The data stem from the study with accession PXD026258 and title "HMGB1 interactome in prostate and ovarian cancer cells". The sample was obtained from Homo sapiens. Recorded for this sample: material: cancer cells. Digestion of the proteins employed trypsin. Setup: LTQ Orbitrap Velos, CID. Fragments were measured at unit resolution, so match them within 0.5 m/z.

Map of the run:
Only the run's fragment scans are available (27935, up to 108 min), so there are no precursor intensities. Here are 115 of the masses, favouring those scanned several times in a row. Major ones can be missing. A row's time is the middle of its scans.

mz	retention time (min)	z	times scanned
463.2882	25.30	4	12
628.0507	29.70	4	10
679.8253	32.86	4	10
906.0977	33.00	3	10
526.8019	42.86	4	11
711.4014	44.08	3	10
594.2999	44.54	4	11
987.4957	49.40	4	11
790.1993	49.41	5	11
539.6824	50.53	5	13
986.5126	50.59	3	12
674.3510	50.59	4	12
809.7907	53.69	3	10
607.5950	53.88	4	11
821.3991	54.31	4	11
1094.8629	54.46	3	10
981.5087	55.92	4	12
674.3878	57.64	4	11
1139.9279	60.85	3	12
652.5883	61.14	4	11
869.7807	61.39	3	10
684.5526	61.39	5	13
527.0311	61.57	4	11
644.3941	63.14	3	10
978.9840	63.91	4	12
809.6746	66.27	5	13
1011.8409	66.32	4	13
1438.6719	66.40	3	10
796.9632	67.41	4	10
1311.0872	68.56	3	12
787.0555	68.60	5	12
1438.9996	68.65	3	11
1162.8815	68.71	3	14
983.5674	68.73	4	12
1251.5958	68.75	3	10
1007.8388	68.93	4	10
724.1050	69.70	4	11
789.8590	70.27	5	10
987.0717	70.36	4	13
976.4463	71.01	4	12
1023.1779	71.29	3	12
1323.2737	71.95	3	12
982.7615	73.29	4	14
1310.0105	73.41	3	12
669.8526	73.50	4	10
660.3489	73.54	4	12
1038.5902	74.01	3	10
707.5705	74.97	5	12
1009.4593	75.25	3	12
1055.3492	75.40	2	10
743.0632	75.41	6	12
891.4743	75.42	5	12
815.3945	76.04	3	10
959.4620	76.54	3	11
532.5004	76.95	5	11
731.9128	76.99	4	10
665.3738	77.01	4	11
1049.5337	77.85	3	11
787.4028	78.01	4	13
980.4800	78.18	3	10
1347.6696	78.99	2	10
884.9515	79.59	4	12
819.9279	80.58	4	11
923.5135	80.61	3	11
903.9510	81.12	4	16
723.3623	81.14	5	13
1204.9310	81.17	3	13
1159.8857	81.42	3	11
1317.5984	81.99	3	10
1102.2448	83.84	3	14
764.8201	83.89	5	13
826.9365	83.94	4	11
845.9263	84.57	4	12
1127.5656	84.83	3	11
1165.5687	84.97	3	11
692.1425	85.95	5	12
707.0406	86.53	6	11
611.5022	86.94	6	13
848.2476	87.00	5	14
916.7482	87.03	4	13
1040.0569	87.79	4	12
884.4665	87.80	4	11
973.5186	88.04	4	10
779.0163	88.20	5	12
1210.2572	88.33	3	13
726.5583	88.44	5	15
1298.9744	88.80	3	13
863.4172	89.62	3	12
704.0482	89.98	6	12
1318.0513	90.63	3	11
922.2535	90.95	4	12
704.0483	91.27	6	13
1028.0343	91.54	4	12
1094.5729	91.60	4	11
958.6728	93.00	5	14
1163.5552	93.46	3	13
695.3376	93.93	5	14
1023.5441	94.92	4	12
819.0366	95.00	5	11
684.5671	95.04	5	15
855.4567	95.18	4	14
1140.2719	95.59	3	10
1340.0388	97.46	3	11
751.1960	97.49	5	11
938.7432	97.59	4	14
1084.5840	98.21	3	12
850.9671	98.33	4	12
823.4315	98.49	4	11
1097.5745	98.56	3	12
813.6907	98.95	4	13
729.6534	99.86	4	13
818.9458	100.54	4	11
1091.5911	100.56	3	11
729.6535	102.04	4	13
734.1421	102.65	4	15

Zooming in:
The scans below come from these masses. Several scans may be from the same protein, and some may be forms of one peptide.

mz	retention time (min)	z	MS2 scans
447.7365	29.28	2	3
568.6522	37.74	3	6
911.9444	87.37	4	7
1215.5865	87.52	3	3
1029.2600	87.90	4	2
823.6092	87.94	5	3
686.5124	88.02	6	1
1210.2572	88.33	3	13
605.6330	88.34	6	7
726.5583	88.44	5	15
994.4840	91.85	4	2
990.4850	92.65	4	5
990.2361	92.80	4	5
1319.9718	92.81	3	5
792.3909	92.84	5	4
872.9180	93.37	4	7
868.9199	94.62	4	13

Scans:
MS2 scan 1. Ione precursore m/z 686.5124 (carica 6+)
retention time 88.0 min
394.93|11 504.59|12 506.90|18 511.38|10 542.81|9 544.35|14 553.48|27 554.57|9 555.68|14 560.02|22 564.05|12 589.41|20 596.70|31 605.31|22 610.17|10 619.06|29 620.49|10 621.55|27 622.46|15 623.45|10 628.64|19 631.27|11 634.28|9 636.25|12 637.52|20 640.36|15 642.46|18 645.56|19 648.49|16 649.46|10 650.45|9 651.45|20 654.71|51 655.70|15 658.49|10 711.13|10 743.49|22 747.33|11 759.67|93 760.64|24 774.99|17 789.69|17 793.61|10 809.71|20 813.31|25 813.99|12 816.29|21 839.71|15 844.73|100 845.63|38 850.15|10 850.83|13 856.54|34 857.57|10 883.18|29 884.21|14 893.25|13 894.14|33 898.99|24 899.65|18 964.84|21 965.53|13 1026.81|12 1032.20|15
Rank 1: TDLRFQSSAVMALQEACEAYLVGLFEDTNLCAIHAKR (probable, 90%)
Peaks accounted for:
  844.73 y15(2+)
  759.67 y13(2+)
  654.71 b12(2+)
  856.54 y23(3+)
  894.14 y16(2+)
  553.48 b10(2+)
  774.99 b14(2+)
  1032.20 y18(2+)
  1026.81 b19(2+)
  511.38 y4

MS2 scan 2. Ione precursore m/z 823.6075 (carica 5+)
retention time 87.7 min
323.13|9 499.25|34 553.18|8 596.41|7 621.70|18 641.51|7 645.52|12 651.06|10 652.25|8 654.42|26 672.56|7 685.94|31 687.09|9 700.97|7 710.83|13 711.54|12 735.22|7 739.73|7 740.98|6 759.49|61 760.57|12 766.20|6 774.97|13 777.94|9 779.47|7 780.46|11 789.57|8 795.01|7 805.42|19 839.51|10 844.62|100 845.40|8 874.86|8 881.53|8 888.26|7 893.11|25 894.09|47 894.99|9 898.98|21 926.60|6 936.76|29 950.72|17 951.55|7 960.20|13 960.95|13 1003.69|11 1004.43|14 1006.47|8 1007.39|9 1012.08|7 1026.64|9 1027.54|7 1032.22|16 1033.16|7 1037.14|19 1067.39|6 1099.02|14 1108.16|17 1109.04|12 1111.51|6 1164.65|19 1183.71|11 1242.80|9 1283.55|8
The same neutral mass as scan 1, at another charge and at about the same time. The peaks in common include that scan's b12(2+), b14(2+), b19(2+), y13(2+), y15(2+), y16(2+) and y18(2+).
Rank 1: TDLRFQSSAVMALQEACEAYLVGLFEDTNLCAIHAKR (probable, 90%)
Peaks accounted for:
  844.62 y15(2+)
  759.49 y13(2+)
  894.09 y16(2+)
  685.94 y12(2+)
  936.76 y25(3+)
  654.42 b12(2+)
  898.98 y24(3+)
  1164.65 b21(2+)
  1037.14 y28(3+)
  1108.16 b20(2+)
  950.72 y17(2+)
  1032.22 y18(2+)
  1099.02 b20-H2O(2+)
  774.97 b14(2+)
  960.20 y26(3+)
  710.83 b13(2+)
  1183.71 y21(2+)
  780.46 y7-H2O
  839.51 b15(2+)
  1242.80 b23(2+)
  1026.64 b19(2+)
  789.57 y21(3+)
  1283.55 y23(2+)
  874.86 b16(2+)
  1006.47 b9
  926.60 b17(2+)

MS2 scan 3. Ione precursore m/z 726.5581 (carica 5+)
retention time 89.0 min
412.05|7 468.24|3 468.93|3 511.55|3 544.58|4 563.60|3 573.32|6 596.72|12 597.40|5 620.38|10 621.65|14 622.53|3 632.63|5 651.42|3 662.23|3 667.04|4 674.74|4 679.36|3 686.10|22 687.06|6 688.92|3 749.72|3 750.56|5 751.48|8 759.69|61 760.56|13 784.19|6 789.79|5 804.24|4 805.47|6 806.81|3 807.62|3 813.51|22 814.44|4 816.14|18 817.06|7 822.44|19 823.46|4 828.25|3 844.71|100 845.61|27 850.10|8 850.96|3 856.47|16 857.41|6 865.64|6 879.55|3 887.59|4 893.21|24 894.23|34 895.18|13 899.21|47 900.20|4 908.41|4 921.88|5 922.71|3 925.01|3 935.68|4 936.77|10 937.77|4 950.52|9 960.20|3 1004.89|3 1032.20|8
Against scan 2, the neutral mass is about 485.25 Da lighter. Shared peaks include scan 2's y12(2+), y13(2+), y15(2+), y16(2+), y17(2+), y18(2+), y24(3+) and y25(3+).
Rank 1: FQSSAVMALQEACEAYLVGLFEDTNLCAIHAKR (probable, 90%)
Peaks accounted for:
  844.71 y15(2+)
  759.69 y13(2+)
  899.21 y24(3+)
  894.23 y16(2+)
  686.10 y12(2+)
  813.51 y22(3+)
  822.44 b8
  816.14 y14(2+)
  856.47 y23(3+) or b16-H2O(2+)
  621.65 y11(2+)
  596.72 y16(3+) or b11(2+)
  620.38 b6
  936.77 y25(3+)
  950.52 y17(2+)
  751.48 b7
  1032.20 y18(2+)
  823.46 b8+i

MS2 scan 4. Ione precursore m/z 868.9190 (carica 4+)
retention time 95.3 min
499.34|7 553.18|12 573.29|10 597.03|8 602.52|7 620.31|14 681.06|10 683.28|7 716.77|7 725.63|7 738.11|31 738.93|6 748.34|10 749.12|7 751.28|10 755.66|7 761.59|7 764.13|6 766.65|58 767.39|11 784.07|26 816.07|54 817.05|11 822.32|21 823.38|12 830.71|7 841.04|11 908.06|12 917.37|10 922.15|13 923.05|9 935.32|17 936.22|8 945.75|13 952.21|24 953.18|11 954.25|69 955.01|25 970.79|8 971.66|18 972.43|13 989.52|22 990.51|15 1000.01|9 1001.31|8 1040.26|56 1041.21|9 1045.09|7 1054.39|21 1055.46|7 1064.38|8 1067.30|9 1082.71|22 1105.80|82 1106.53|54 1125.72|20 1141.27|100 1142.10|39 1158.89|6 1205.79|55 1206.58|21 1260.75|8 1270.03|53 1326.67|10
Compared with scan 3, this peptide measures about 156.11 Da lighter. Shared peaks include that scan's b6, b7 and b8. Moved by the same mass, divided by the ion's charge: that scan's y14(2+) to 738.11 (y13(2+) here), y15(2+) to 766.65 (y14(2+) here), y16(2+) to 816.07 (y15(2+) here), y18(2+) to 954.25 (y17(2+) here).
Rank 1: FQSSAVMALQEACEAYLVGLFEDTNLCAIHAK (probable, 90%)
Peaks accounted for:
  1141.27 y21(2+)
  1105.80 y20(2+)
  954.25 y17(2+)
  766.65 y14(2+)
  1205.79 y22(2+)
  816.07 y15(2+)
  1270.03 y23(2+)
  738.11 y13(2+)
  989.52 y18(2+)
  1054.39 y19(2+)
  822.32 b8
  971.66 b18(2+)
  935.32 b9
  620.31 b6
  922.15 b17(2+)
  823.38 b8+i
  917.37 b9-H2O
  751.28 b7
  1000.01 b19(2+)
  936.22 b9+i
  1260.75 y23-H2O(2+)
  1045.09 y19-H2O(2+)

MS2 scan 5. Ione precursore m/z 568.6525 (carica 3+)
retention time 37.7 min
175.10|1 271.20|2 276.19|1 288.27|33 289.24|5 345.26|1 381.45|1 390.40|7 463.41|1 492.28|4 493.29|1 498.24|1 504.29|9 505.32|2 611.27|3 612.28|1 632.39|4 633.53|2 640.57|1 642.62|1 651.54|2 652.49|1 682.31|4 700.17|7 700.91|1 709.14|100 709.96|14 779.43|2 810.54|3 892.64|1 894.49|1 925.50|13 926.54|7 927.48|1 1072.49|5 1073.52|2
Rank 1: LVREIAQDFKTDLR (confident, 99%)
Peaks accounted for:
  709.14 b12(2+)
  288.27 y2
  925.50 b8
  504.29 y4
  926.54 b8+i
  390.40 y6(2+)
  1072.49 b9
  632.39 y5
  682.31 b6
  611.27 b5
  810.54 b7
  779.43 y6
  633.53 y5+i
  1073.52 b9+i
  505.32 y4+i
  612.28 b5+i
  894.49 y7

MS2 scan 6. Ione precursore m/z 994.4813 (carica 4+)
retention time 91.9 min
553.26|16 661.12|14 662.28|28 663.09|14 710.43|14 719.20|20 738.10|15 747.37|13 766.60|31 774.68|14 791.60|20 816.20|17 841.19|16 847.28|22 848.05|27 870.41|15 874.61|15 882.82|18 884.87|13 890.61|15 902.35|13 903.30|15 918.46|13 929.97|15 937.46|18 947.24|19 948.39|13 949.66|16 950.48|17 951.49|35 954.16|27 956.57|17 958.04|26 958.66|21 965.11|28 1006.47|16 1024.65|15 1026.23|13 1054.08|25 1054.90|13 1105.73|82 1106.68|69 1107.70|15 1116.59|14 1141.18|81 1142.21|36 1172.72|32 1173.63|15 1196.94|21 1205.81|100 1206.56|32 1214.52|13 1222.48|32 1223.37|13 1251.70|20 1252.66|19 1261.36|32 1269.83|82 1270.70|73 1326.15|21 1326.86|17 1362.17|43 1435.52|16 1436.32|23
Rank 1: TDLRFQSSAVM[+15.9949]ALQEACEAYLVGLFEDTNLCAIHAK isolated at M+1 (possible, 55%); TDLRFQSSAVM[+15.9949]ALQ[+0.9840]EACEAYLVGLFEDTNLCAIHAK (unlikely, 10%); TDLR[+0.9840]FQSSAVM[+15.9949]ALQEACEAYLVGLFEDTNLCAIHAK (unlikely, 5%); TDLRFQ[+0.9840]SSAVM[+15.9949]ALQEACEAYLVGLFEDTNLCAIHAK (unlikely, 5%)
Peaks accounted for (first sequence):
  1205.81 y22(2+)
  1269.83 y23(2+)
  1105.73 y20(2+)
  1141.18 y21(2+)
  1222.48 b22(2+)
  1172.72 b21(2+)
  662.28 b12(2+)
  848.05 b7
  1054.08 y19(2+)
  847.28 b15(2+)
  1326.15 y24(2+)
  882.82 b16(2+)
  553.26 b10(2+)
  738.10 y7-NH3 or y13(2+)

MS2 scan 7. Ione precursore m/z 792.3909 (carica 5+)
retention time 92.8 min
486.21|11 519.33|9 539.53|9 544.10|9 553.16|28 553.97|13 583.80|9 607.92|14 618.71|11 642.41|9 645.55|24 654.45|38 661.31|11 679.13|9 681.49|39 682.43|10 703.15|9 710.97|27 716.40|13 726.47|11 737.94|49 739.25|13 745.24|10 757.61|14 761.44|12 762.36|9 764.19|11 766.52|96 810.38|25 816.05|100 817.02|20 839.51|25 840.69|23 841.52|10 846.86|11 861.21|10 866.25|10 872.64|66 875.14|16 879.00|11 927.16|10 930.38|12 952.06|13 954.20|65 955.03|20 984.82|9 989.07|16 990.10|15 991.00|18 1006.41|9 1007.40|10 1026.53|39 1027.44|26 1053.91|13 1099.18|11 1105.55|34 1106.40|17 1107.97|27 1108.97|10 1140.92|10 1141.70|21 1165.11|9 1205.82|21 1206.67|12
Against scan 2, this peptide measures about 156.08 Da lighter. Shared peaks include that scan's b9, b12(2+), b13(2+), b15(2+), b16(2+), b19(2+) and b20(2+). Shifted by that mass, divided by the ion's charge: scan 2's y13(2+) to 681.49 (y12(2+) here), y15(2+) to 766.52 (y14(2+) here), y16(2+) to 816.05 (y15(2+) here), y17(2+) to 872.64 (y16(2+) here), y18(2+) to 954.20 (y17(2+) here).
Rank 1: TDLRFQSSAVMALQEACEAYLVGLFEDTNLCAIHAK (probable, 90%)
Peaks accounted for:
  816.05 y15(2+)
  766.52 y14(2+)
  872.64 y16(2+)
  954.20 y17(2+)
  1026.53 b19(2+)
  681.49 y12(2+)
  654.45 b12(2+)
  1105.55 b10 or y20(2+)
  1107.97 b20(2+)
  710.97 b13(2+)
  839.51 b15(2+)
  991.00 b18(2+)
  875.14 b16(2+)
  761.44 b6
  486.21 b4
  1006.41 b9
  642.41 y6

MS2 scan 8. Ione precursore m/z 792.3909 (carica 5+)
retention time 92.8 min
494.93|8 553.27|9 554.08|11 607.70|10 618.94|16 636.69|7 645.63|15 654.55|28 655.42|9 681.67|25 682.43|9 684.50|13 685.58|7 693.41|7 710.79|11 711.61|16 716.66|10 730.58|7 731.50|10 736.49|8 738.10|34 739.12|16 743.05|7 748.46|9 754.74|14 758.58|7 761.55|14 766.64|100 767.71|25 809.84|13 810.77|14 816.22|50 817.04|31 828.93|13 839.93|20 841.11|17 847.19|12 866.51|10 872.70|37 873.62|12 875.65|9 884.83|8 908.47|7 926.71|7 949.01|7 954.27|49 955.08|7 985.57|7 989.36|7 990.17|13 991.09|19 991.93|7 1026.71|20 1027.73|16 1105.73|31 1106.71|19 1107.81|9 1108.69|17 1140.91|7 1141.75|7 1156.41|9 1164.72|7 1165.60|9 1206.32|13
Same precursor as scan 7 and at about the same time. Shared peaks include scan 7's b13(2+), b18(2+), b19(2+), y14(2+), y15(2+), y16(2+) and y17(2+).
Rank 1: TDLRFQSSAVMALQEACEAYLVGLFEDTNLCAIHAK (probable, 90%)
Peaks accounted for:
  766.64 y14(2+)
  816.22 y15(2+)
  954.27 y17(2+)
  872.70 y16(2+)
  738.10 y13(2+)
  1105.73 y20(2+)
  1026.71 b19(2+)
  991.09 b18(2+)
  618.94 b11(2+)
  710.79 b13(2+)
  553.27 b10(2+)
  1164.72 b21(2+)
  926.71 b17(2+)
  1140.91 y21(2+)

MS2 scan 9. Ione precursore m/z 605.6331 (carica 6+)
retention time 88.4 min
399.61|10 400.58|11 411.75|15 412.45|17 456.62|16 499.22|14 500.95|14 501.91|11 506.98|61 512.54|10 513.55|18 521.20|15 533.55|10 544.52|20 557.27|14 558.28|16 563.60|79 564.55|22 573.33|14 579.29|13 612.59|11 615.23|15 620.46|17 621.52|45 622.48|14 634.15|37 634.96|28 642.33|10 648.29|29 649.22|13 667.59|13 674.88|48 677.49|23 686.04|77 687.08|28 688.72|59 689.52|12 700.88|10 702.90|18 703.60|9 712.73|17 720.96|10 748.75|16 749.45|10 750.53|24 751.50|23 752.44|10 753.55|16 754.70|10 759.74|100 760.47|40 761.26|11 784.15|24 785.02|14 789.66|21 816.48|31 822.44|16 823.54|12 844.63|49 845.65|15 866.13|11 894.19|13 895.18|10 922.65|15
The same neutral mass as scan 3, in a different charge state. Shared peaks include that scan's b8, y11(2+), y12(2+), y15(2+) and y16(2+).
Rank 1: FQSSAVMALQEACEAYLVGLFEDTNLCAIHAKR (probable, 90%)
Peaks accounted for:
  686.04 y12(2+)
  688.72 y18(3+)
  844.63 y15(2+)
  621.52 y11(2+)
  634.15 y17(3+)
  822.44 b8
  521.20 b5
  894.19 y16(2+)

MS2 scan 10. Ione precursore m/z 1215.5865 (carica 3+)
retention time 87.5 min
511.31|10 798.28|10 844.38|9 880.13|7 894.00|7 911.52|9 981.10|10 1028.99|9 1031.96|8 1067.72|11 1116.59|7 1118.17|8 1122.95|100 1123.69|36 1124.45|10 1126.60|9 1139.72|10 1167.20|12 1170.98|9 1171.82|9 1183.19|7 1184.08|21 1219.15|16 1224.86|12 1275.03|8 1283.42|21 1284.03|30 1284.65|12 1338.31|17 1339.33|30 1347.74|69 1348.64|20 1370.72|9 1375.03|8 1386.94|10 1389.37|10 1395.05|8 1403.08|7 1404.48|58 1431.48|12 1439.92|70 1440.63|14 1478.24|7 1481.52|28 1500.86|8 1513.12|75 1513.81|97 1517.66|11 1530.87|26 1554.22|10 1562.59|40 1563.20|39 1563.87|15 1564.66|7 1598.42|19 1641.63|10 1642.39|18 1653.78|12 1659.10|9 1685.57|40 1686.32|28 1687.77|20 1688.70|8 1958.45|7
Against scan 3, this peptide measures about 15.98 Da heavier. The peaks in common include scan 3's y15(2+), y16(2+) and y18(2+).
Rank 1: FQSSAVM[+15.9949]ALQEACEAYLVGLFEDTNLCAIHAKR (probable, 90%)
Peaks accounted for:
  1513.12 y27(2+)
  1439.92 y26(2+)
  1347.74 y24(2+)
  1404.48 y25(2+)
  1562.59 y28(2+)
  1685.57 y31(2+)
  1284.03 y23(2+)
  1184.08 y21(2+)
  1687.77 y15
  1598.42 y29(2+)
  1219.15 y22(2+)
  1517.66 y13
  1067.72 y19(2+)
  1641.63 y30(2+)
  511.31 y4
  798.28 y7
  1126.60 y10
  844.38 y15(2+)
  911.52 y8
  1370.72 y12
  1031.96 y18(2+)
  1395.05 y25-H2O(2+)
  1500.86 y13-NH3
  1688.70 y15+i
  894.00 y16(2+)

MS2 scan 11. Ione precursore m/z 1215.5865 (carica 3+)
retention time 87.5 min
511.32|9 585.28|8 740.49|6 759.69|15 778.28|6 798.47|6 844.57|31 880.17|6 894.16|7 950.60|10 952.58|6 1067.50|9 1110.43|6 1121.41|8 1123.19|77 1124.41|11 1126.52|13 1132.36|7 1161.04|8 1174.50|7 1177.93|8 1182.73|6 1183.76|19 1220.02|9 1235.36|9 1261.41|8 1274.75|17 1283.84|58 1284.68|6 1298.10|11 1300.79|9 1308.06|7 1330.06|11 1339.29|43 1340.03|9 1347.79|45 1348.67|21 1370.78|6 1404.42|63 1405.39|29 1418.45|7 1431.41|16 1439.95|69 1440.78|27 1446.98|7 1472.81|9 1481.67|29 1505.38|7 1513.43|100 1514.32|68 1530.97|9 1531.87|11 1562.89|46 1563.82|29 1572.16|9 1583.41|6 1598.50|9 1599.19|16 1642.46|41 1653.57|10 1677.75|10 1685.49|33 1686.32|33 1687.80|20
Same precursor as scan 10 and at about the same time. Shared peaks include scan 10's y23(2+), y24(2+), y25(2+), y26(2+), y27(2+), y28(2+), y29(2+) and y31(2+).
Rank 1: FQSSAVM[+15.9949]ALQEACEAYLVGLFEDTNLCAIHAKR (probable, 90%)
Peaks accounted for:
  1513.43 y27(2+)
  1439.95 y26(2+)
  1404.42 y25(2+)
  1283.84 y23(2+)
  1562.89 y28(2+)
  1347.79 y24(2+)
  1685.49 y31(2+)
  844.57 y15(2+)
  1687.80 y15
  1183.76 y21(2+)
  1274.75 y23-H2O(2+)
  759.69 y13(2+)
  1126.52 y10
  950.60 y17(2+)
  1067.50 y19(2+)
  511.32 y4
  1598.50 y29(2+)
  894.16 y16(2+)
  1174.50 y21-H2O(2+)
  1132.36 y20(2+)
  1370.78 y12
  798.47 y7

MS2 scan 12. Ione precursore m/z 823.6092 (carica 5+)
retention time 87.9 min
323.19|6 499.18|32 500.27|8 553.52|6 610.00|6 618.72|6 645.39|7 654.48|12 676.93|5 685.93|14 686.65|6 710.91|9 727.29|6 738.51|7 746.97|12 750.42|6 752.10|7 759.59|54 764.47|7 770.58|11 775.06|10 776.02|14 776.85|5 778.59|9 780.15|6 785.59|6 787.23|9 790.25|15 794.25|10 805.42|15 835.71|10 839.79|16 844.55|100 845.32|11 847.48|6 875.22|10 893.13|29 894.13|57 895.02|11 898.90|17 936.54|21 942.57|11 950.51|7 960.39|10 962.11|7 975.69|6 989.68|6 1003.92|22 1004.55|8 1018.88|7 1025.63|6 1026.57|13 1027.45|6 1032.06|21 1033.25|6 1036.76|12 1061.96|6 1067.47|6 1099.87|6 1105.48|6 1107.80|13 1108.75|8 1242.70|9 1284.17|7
Same precursor as scan 2 and at about the same time. Recurring here: that scan's y13(2+), y15(2+), y16(2+), y17(2+), y18(2+), y24(3+), y25(3+) and y26(3+).
Rank 1: TDLRFQSSAVMALQEACEAYLVGLFEDTNLCAIHAKR (probable, 90%)
Peaks accounted for:
  844.55 y15(2+)
  894.13 y16(2+)
  759.59 y13(2+)
  1003.92 y27(3+)
  936.54 y25(3+)
  1032.06 y18(2+)
  898.90 y24(3+)
  839.79 b15(2+)
  685.93 y12(2+)
  1026.57 b19(2+)
  654.48 b12(2+)
  775.06 b14(2+)
  875.22 b16(2+)
  960.39 y26(3+)
  710.91 b13(2+)
  1242.70 b23(2+)
  950.51 y17(2+)
  553.52 b10(2+)
  1105.48 b10
  1067.47 y19(2+)
  1025.63 y9

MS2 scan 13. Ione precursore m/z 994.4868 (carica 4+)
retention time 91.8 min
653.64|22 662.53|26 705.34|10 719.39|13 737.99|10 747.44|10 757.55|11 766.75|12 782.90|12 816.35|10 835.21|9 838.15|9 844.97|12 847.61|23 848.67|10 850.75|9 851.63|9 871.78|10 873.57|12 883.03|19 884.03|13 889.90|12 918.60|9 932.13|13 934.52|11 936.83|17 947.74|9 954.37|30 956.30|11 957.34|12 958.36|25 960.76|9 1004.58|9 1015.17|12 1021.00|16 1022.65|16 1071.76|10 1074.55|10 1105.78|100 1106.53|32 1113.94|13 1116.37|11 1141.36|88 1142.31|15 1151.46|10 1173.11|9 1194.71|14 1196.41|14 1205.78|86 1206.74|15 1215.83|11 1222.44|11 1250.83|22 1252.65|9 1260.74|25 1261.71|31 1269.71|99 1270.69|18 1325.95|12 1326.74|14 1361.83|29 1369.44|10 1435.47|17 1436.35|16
Rank 1: TDLRFQSSAVM[+15.9949]ALQEACEAYLVGLFEDTNLCAIHAK isolated at M+1 (probable, 85%)
Peaks accounted for:
  1105.78 b10 or y20(2+)
  1269.71 y23(2+)
  1141.36 y21(2+)
  1205.78 y22(2+)
  1361.83 y12 or y25(2+)
  662.53 b12(2+)
  847.61 b15(2+)
  1250.83 b23(2+)
  883.03 b16(2+)
  1435.47 y26(2+)
  1222.44 b22(2+)
  1116.37 b20(2+)
  1252.65 b11
  918.60 b8-NH3

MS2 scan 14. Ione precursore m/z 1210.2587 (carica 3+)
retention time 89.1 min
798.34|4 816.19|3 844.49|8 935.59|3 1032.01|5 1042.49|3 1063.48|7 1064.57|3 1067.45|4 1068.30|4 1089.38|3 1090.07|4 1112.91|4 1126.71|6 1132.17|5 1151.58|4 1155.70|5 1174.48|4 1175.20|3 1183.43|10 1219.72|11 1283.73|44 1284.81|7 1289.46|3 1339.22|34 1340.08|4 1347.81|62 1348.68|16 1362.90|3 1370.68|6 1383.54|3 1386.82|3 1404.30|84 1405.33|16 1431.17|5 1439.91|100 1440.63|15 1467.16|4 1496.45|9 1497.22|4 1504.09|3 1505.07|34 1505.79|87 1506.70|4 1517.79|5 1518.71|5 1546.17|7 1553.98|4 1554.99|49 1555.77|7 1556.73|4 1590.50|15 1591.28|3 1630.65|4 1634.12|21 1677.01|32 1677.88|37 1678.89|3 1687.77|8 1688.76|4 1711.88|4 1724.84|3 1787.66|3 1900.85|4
Relative to scan 10, this peptide measures about 15.98 Da lighter. The peaks in common include that scan's y15, y15(2+), y18(2+), y19(2+), y23(2+), y24(2+), y25(2+) and y26(2+). Shifted by that mass, divided by the ion's charge: scan 10's y27(2+) to 1505.07, y28(2+) to 1554.99, y29(2+) to 1590.50, y30(2+) to 1634.12.
Rank 1: FQSSAVMALQEACEAYLVGLFEDTNLCAIHAKR (probable, 90%)
Peaks accounted for:
  1439.91 y26(2+)
  1404.30 y25(2+)
  1347.81 y24(2+)
  1554.99 y28(2+)
  1283.73 y23(2+)
  1505.07 y27(2+)
  1677.01 y31(2+)
  1634.12 y30(2+)
  1590.50 y29(2+)
  1183.43 y21(2+)
  1496.45 y27-H2O(2+)
  1687.77 y15
  844.49 y15(2+)
  1063.48 b10
  1126.71 y10
  1370.68 y12
  1518.71 y13+i
  1132.17 y20(2+)
  1032.01 y18(2+)
  1517.79 y13
  798.34 y7
  1688.76 y15+i
  1067.45 y19(2+)
  935.59 b9
  1064.57 b10+i

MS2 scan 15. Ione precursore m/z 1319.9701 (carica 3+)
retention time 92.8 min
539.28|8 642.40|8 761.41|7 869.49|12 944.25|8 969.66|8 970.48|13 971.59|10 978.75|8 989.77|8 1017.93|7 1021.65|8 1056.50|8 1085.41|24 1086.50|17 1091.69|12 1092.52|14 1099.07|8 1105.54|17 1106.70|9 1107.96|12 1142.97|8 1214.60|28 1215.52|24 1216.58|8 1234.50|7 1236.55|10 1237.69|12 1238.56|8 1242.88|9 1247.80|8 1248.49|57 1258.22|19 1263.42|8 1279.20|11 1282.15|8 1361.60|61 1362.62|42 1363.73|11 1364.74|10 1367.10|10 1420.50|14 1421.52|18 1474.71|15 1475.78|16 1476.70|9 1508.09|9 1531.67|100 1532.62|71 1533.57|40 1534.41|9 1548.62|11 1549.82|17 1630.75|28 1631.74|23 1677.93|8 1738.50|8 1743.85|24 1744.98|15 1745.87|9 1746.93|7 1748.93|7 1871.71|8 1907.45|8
Same neutral mass as scan 7, at another charge and at about the same time. The peaks in common include that scan's b6, b20(2+) and y6.
Rank 1: TDLRFQSSAVMALQEACEAYLVGLFEDTNLCAIHAK (probable, 90%)
Peaks accounted for:
  1531.67 y14
  1532.62 y14+i
  1361.60 y12
  1362.62 y12+i
  1630.75 y15
  1214.60 y11
  1085.41 y10
  1743.85 y16
  1215.52 y11+i
  1631.74 y15+i
  1086.50 y10+i
  1105.54 b10
  1475.78 y13+i
  1474.71 y13
  1744.98 y16+i
  970.48 y9
  869.49 y8
  1107.96 b20(2+)
  1548.62 b14
  971.59 y9+i
  1236.55 b11
  1242.88 b23(2+)
  1106.70 b10+i
  989.77 y18(2+)
  539.28 y5
  1099.07 b20-H2O(2+)
  642.40 y6
  1871.71 y34(2+)
  1677.93 b15
  761.41 b6
  1748.93 b16

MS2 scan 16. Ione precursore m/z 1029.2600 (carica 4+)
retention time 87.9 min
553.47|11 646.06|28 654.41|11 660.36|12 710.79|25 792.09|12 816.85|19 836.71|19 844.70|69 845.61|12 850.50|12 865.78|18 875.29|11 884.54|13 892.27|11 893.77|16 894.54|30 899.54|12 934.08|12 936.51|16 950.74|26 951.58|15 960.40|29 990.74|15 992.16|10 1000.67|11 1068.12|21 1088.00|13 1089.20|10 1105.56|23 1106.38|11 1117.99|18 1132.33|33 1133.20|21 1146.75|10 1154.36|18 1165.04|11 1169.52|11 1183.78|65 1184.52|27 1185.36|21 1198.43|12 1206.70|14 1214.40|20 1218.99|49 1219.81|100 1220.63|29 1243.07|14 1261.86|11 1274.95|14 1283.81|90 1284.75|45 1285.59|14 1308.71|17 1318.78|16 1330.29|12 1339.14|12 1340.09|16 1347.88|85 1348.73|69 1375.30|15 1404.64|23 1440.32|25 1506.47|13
The same neutral mass as scan 12, in a different charge state and at about the same time. Recurring here: scan 12's b10, b10(2+), b12(2+), b23(2+), y15(2+), y17(2+) and y26(3+).
Rank 1: TDLRFQSSAVMALQEACEAYLVGLFEDTNLCAIHAKR (probable, 90%)
Peaks accounted for:
  1283.81 y23(2+)
  1347.88 y24(2+)
  844.70 y15(2+)
  1183.78 y21(2+)
  1218.99 y22(2+)
  1132.33 y20(2+)
  960.40 y26(3+)
  950.74 y17(2+)
  1105.56 b10
  1404.64 y25(2+)
  1214.40 b22(2+)
  1243.07 b23(2+)
  1106.38 b10+i
  553.47 b10(2+)
  654.41 b12(2+)
  1165.04 b21(2+)

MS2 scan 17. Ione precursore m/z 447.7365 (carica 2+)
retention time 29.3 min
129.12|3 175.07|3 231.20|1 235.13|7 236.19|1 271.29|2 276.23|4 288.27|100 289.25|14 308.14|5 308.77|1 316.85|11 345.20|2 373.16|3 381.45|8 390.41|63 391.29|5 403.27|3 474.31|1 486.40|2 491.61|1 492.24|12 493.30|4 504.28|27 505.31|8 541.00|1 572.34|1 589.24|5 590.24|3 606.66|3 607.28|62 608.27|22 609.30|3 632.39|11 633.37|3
Against scan 5, this peptide measures about 809.48 Da lighter. Shared peaks include that scan's y2, y4, y5 and y6(2+).
Rank 1: DFKTDLR (confident, 99%)
Peaks accounted for:
  288.27 y2
  390.41 y6(2+)
  607.28 b5
  504.28 y4
  608.27 b5+i
  492.24 b4
  316.85 y5(2+)
  632.39 y5
  505.31 y4+i
  235.13 a2
  589.24 b5-H2O
  493.30 b4+i
  403.27 y3
  633.37 y5+i
  373.16 b3-H2O
  175.07 y1

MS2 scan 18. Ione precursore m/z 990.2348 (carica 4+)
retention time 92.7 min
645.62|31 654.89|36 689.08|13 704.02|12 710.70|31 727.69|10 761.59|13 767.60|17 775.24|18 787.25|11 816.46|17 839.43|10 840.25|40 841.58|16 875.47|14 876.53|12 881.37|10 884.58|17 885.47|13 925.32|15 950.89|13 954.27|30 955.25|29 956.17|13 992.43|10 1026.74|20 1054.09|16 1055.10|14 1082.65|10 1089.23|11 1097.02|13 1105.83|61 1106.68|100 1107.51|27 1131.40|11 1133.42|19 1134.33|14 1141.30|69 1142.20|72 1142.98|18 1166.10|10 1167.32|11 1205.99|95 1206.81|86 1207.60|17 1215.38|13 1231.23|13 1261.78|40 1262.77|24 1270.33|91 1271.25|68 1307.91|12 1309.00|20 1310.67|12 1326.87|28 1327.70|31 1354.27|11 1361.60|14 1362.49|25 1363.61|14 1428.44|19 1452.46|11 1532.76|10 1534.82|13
The same neutral mass as scan 7, in a different charge state and at about the same time. Recurring here: that scan's b15(2+), b19(2+) and y17(2+).
Rank 1: TDLRFQSSAVMALQEACEAYLVGLFEDTNLCAIHAK (probable, 90%)
Peaks accounted for:
  1205.99 y22(2+)
  1141.30 y21(2+)
  1105.83 y20(2+)
  954.27 y17(2+)
  1026.74 b19(2+)
  775.24 b14(2+)
  1054.09 y19(2+)
  1361.60 y12
  839.43 b15(2+)

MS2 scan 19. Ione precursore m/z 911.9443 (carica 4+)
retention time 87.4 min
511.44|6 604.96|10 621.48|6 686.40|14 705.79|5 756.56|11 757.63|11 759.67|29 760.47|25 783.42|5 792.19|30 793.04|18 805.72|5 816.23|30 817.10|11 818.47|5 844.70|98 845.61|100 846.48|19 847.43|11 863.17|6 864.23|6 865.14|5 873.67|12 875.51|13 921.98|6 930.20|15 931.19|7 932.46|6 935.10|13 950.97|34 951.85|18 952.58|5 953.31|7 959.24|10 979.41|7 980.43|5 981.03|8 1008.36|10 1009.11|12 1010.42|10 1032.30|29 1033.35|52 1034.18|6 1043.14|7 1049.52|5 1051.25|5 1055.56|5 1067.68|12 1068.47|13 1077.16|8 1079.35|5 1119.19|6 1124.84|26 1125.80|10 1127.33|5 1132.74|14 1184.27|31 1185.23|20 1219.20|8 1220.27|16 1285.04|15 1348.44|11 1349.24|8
The same neutral mass as scan 10, at another charge and at about the same time. Recurring here: that scan's y4, y15(2+), y18(2+), y19(2+) and y22(2+).
Rank 1: FQSSAVM[+15.9949]ALQEACEAYLVGLFEDTNLCAIHAKR (probable, 90%)
Peaks accounted for:
  844.70 y15(2+)
  950.97 y17(2+)
  792.19 b15(2+)
  816.23 y14(2+)
  1032.30 y18(2+)
  759.67 y13(2+)
  930.20 b17(2+)
  1067.68 y19(2+)
  873.67 b16(2+)
  756.56 b14(2+)
  604.96 b11(2+)
  1219.20 y22(2+)
  979.41 b18(2+)
  511.44 y4
  621.48 y11(2+)
  1055.56 b20-H2O(2+)
  1079.35 b10

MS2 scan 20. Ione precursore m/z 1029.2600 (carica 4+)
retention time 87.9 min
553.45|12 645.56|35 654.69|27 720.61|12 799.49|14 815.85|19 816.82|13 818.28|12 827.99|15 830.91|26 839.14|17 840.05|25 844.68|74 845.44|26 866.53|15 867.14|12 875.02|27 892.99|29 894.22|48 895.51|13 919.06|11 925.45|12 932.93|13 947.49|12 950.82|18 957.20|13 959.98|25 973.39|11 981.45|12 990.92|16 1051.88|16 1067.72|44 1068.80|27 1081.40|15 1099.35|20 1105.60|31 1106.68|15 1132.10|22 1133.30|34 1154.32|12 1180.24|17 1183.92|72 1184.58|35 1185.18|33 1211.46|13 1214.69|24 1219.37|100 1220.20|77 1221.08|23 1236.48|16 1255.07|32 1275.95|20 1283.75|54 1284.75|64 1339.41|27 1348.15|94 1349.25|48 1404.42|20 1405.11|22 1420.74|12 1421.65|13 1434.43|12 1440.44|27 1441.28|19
Same precursor as scan 16 and at about the same time. Recurring here: that scan's b10(2+), y15(2+), y20(2+), y21(2+), y22(2+), y23(2+), y24(2+) and y25(2+).
Rank 1: TDLRFQSSAVMALQEACEAYLVGLFEDTNLCAIHAKR (probable, 90%)
Peaks accounted for:
  1219.37 y22(2+)
  1348.15 y24(2+)
  844.68 y15(2+)
  1183.92 y21(2+)
  1283.75 y23(2+)
  894.22 y16(2+)
  1067.72 y19(2+)
  1105.60 b10
  875.02 b16(2+)
  1132.10 y20(2+)
  1404.42 y25(2+)
  990.92 b18(2+)
  1236.48 b11
  1106.68 b10+i
  553.45 b10(2+)
  1420.74 b13

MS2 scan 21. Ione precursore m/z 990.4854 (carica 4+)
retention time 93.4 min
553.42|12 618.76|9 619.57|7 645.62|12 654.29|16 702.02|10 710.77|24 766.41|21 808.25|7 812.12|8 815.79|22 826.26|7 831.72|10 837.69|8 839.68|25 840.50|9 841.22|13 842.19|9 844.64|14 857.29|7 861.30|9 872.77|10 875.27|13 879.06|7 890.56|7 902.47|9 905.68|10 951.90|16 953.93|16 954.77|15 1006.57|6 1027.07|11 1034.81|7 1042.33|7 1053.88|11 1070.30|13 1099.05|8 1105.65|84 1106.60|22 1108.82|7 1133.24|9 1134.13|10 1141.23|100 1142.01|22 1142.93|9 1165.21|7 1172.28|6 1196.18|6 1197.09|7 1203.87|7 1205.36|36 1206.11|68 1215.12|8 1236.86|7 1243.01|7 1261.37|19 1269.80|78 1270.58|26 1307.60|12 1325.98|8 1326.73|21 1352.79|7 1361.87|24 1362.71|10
Rank 1: TDLRFQSSAVMALQEACEAYLVGLFEDTNLCAIHAK isolated at M+1 (probable, 85%); TDLRFQSSAVMALQ[+0.9840]EACEAYLVGLFEDTNLCAIHAK (unlikely, 5%)
The extra dalton could be deamidation or an isotope peak.
Peaks accounted for (first sequence):
  1141.23 y21(2+)
  1105.65 b10 or y20(2+)
  1269.80 y23(2+)
  1205.36 y22(2+) or b22-H2O(2+)
  839.68 b15(2+)
  1361.87 y25(2+) or y12
  710.77 b13(2+)
  951.90 y26(3+)
  654.29 b12(2+) or y18-H2O(3+)
  875.27 b16(2+)
  553.42 b10(2+)
  1307.60 b12
  618.76 b11(2+)
  1099.05 b20-H2O(2+)
  1352.79 y25-H2O(2+)
  1006.57 b9

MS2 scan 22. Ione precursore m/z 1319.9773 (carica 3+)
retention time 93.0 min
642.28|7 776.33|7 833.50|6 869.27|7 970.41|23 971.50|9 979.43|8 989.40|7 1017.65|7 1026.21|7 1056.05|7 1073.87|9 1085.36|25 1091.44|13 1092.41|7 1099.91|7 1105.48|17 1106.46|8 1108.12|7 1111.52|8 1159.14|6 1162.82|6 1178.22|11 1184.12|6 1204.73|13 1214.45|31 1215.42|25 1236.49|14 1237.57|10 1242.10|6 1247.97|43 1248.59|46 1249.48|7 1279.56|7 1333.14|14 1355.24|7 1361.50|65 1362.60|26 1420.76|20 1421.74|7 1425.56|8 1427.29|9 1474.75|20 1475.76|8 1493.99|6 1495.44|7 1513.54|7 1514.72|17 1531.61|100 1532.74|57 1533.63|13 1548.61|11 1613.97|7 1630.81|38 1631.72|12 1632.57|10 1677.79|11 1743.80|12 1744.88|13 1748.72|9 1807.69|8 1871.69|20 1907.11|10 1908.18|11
Same precursor as scan 15 and at about the same time. Shared peaks include that scan's y9, y10, y11, y13, y14, y15, y16 and y34(2+).
Rank 1: TDLRFQSSAVMALQEACEAYLVGLFEDTNLCAIHAK (probable, 90%)
Peaks accounted for:
  1531.61 y14
  1361.50 y12 or y25(2+)
  1532.74 y14+i
  1247.97 y34(3+)
  1630.81 y15
  1214.45 y11
  1215.42 y11+i
  1085.36 y10
  970.41 y9
  1474.75 y13
  1420.76 b13
  1871.69 y34(2+)
  1105.48 b10 or y20(2+)
  1514.72 y14-NH3
  1236.49 b11
  1744.88 y16+i
  1743.80 y16
  1631.72 y15+i
  1548.61 b14
  1677.79 b15
  1237.57 b11+i
  971.50 y9+i
  1748.72 b16
  1427.29 y26(2+)
  1475.76 y13+i
  1279.56 a12
  642.28 y6
  1108.12 b20(2+)
  1421.74 b13+i
  869.27 y8

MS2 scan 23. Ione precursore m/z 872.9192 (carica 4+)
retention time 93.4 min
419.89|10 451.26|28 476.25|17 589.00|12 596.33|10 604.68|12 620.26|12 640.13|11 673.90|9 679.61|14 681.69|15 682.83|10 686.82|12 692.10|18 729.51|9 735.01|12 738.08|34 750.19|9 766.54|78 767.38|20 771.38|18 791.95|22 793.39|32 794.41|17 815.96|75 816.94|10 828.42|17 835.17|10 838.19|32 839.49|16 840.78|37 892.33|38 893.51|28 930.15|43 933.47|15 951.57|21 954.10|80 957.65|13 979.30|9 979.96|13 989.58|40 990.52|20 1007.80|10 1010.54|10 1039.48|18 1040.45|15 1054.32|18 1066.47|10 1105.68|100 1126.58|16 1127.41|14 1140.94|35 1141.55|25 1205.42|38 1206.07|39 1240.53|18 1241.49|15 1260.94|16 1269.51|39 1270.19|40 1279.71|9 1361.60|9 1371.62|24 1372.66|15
Compared with scan 4, this peptide measures about 16.00 Da heavier. The peaks in common include scan 4's y14(2+), y15(2+), y17(2+), y18(2+), y19(2+), y20(2+), y21(2+) and y22(2+). Moved by the same mass, divided by the ion's charge: scan 4's b8 to 838.19, b9 to 951.57, b17(2+) to 930.15.
Rank 1: FQSSAVM[+15.9949]ALQEACEAYLVGLFEDTNLCAIHAK (probable, 90%)
Peaks accounted for:
  1105.68 y20(2+)
  954.10 y17(2+)
  766.54 y14(2+)
  815.96 y15(2+)
  930.15 b17(2+)
  989.58 y18(2+)
  1269.51 y23(2+)
  1206.07 y22(2+)
  1140.94 y21(2+)
  838.19 b8
  451.26 y4-NH3
  951.57 b9
  1054.32 y19(2+)
  933.47 b9-H2O
  620.26 b6
  1279.71 b12
  1361.60 y12

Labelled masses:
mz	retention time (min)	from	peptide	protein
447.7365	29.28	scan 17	DFKTDLR	H3C1 (or a close relative)
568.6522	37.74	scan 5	LVREIAQDFKTDLR	H3C1 (or a close relative)
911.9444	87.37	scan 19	FQSSAVM[+15.9949]ALQEACEAYLVGLFEDTNLCAIHAKR	H3C1
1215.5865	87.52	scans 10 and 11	FQSSAVM[+15.9949]ALQEACEAYLVGLFEDTNLCAIHAKR	H3C1
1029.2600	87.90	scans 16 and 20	TDLRFQSSAVMALQEACEAYLVGLFEDTNLCAIHAKR	H3C1
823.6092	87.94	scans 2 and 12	TDLRFQSSAVMALQEACEAYLVGLFEDTNLCAIHAKR	H3C1
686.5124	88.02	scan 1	TDLRFQSSAVMALQEACEAYLVGLFEDTNLCAIHAKR	H3C1
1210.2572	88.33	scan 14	FQSSAVMALQEACEAYLVGLFEDTNLCAIHAKR	H3C1
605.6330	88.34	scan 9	FQSSAVMALQEACEAYLVGLFEDTNLCAIHAKR	H3C1
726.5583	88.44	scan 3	FQSSAVMALQEACEAYLVGLFEDTNLCAIHAKR	H3C1
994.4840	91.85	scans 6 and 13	TDLRFQSSAVM[+15.9949]ALQEACEAYLVGLFEDTNLCAIHAK isolated at M+1	H3C1
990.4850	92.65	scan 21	TDLRFQSSAVMALQEACEAYLVGLFEDTNLCAIHAK isolated at M+1	H3C1
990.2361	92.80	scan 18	TDLRFQSSAVMALQEACEAYLVGLFEDTNLCAIHAK	H3C1
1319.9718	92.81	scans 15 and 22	TDLRFQSSAVMALQEACEAYLVGLFEDTNLCAIHAK	H3C1
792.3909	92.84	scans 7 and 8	TDLRFQSSAVMALQEACEAYLVGLFEDTNLCAIHAK	H3C1
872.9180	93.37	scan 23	FQSSAVM[+15.9949]ALQEACEAYLVGLFEDTNLCAIHAK	H3C1
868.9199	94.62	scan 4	FQSSAVMALQEACEAYLVGLFEDTNLCAIHAK	H3C1

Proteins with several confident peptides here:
- Scans 1, 2, 3, 4, 5, 7, 8, 9, 10, 11, 12, 13, 14, 15, 16, 17, 18, 19, 20, 21, 22 and 23: 6 peptides of Histone H3.1 (H3C1, P68431). These scans cover residues 71-117 of its 136 residues. 2 of the peptides could also come from a close relative. Scan 6 may belong here too.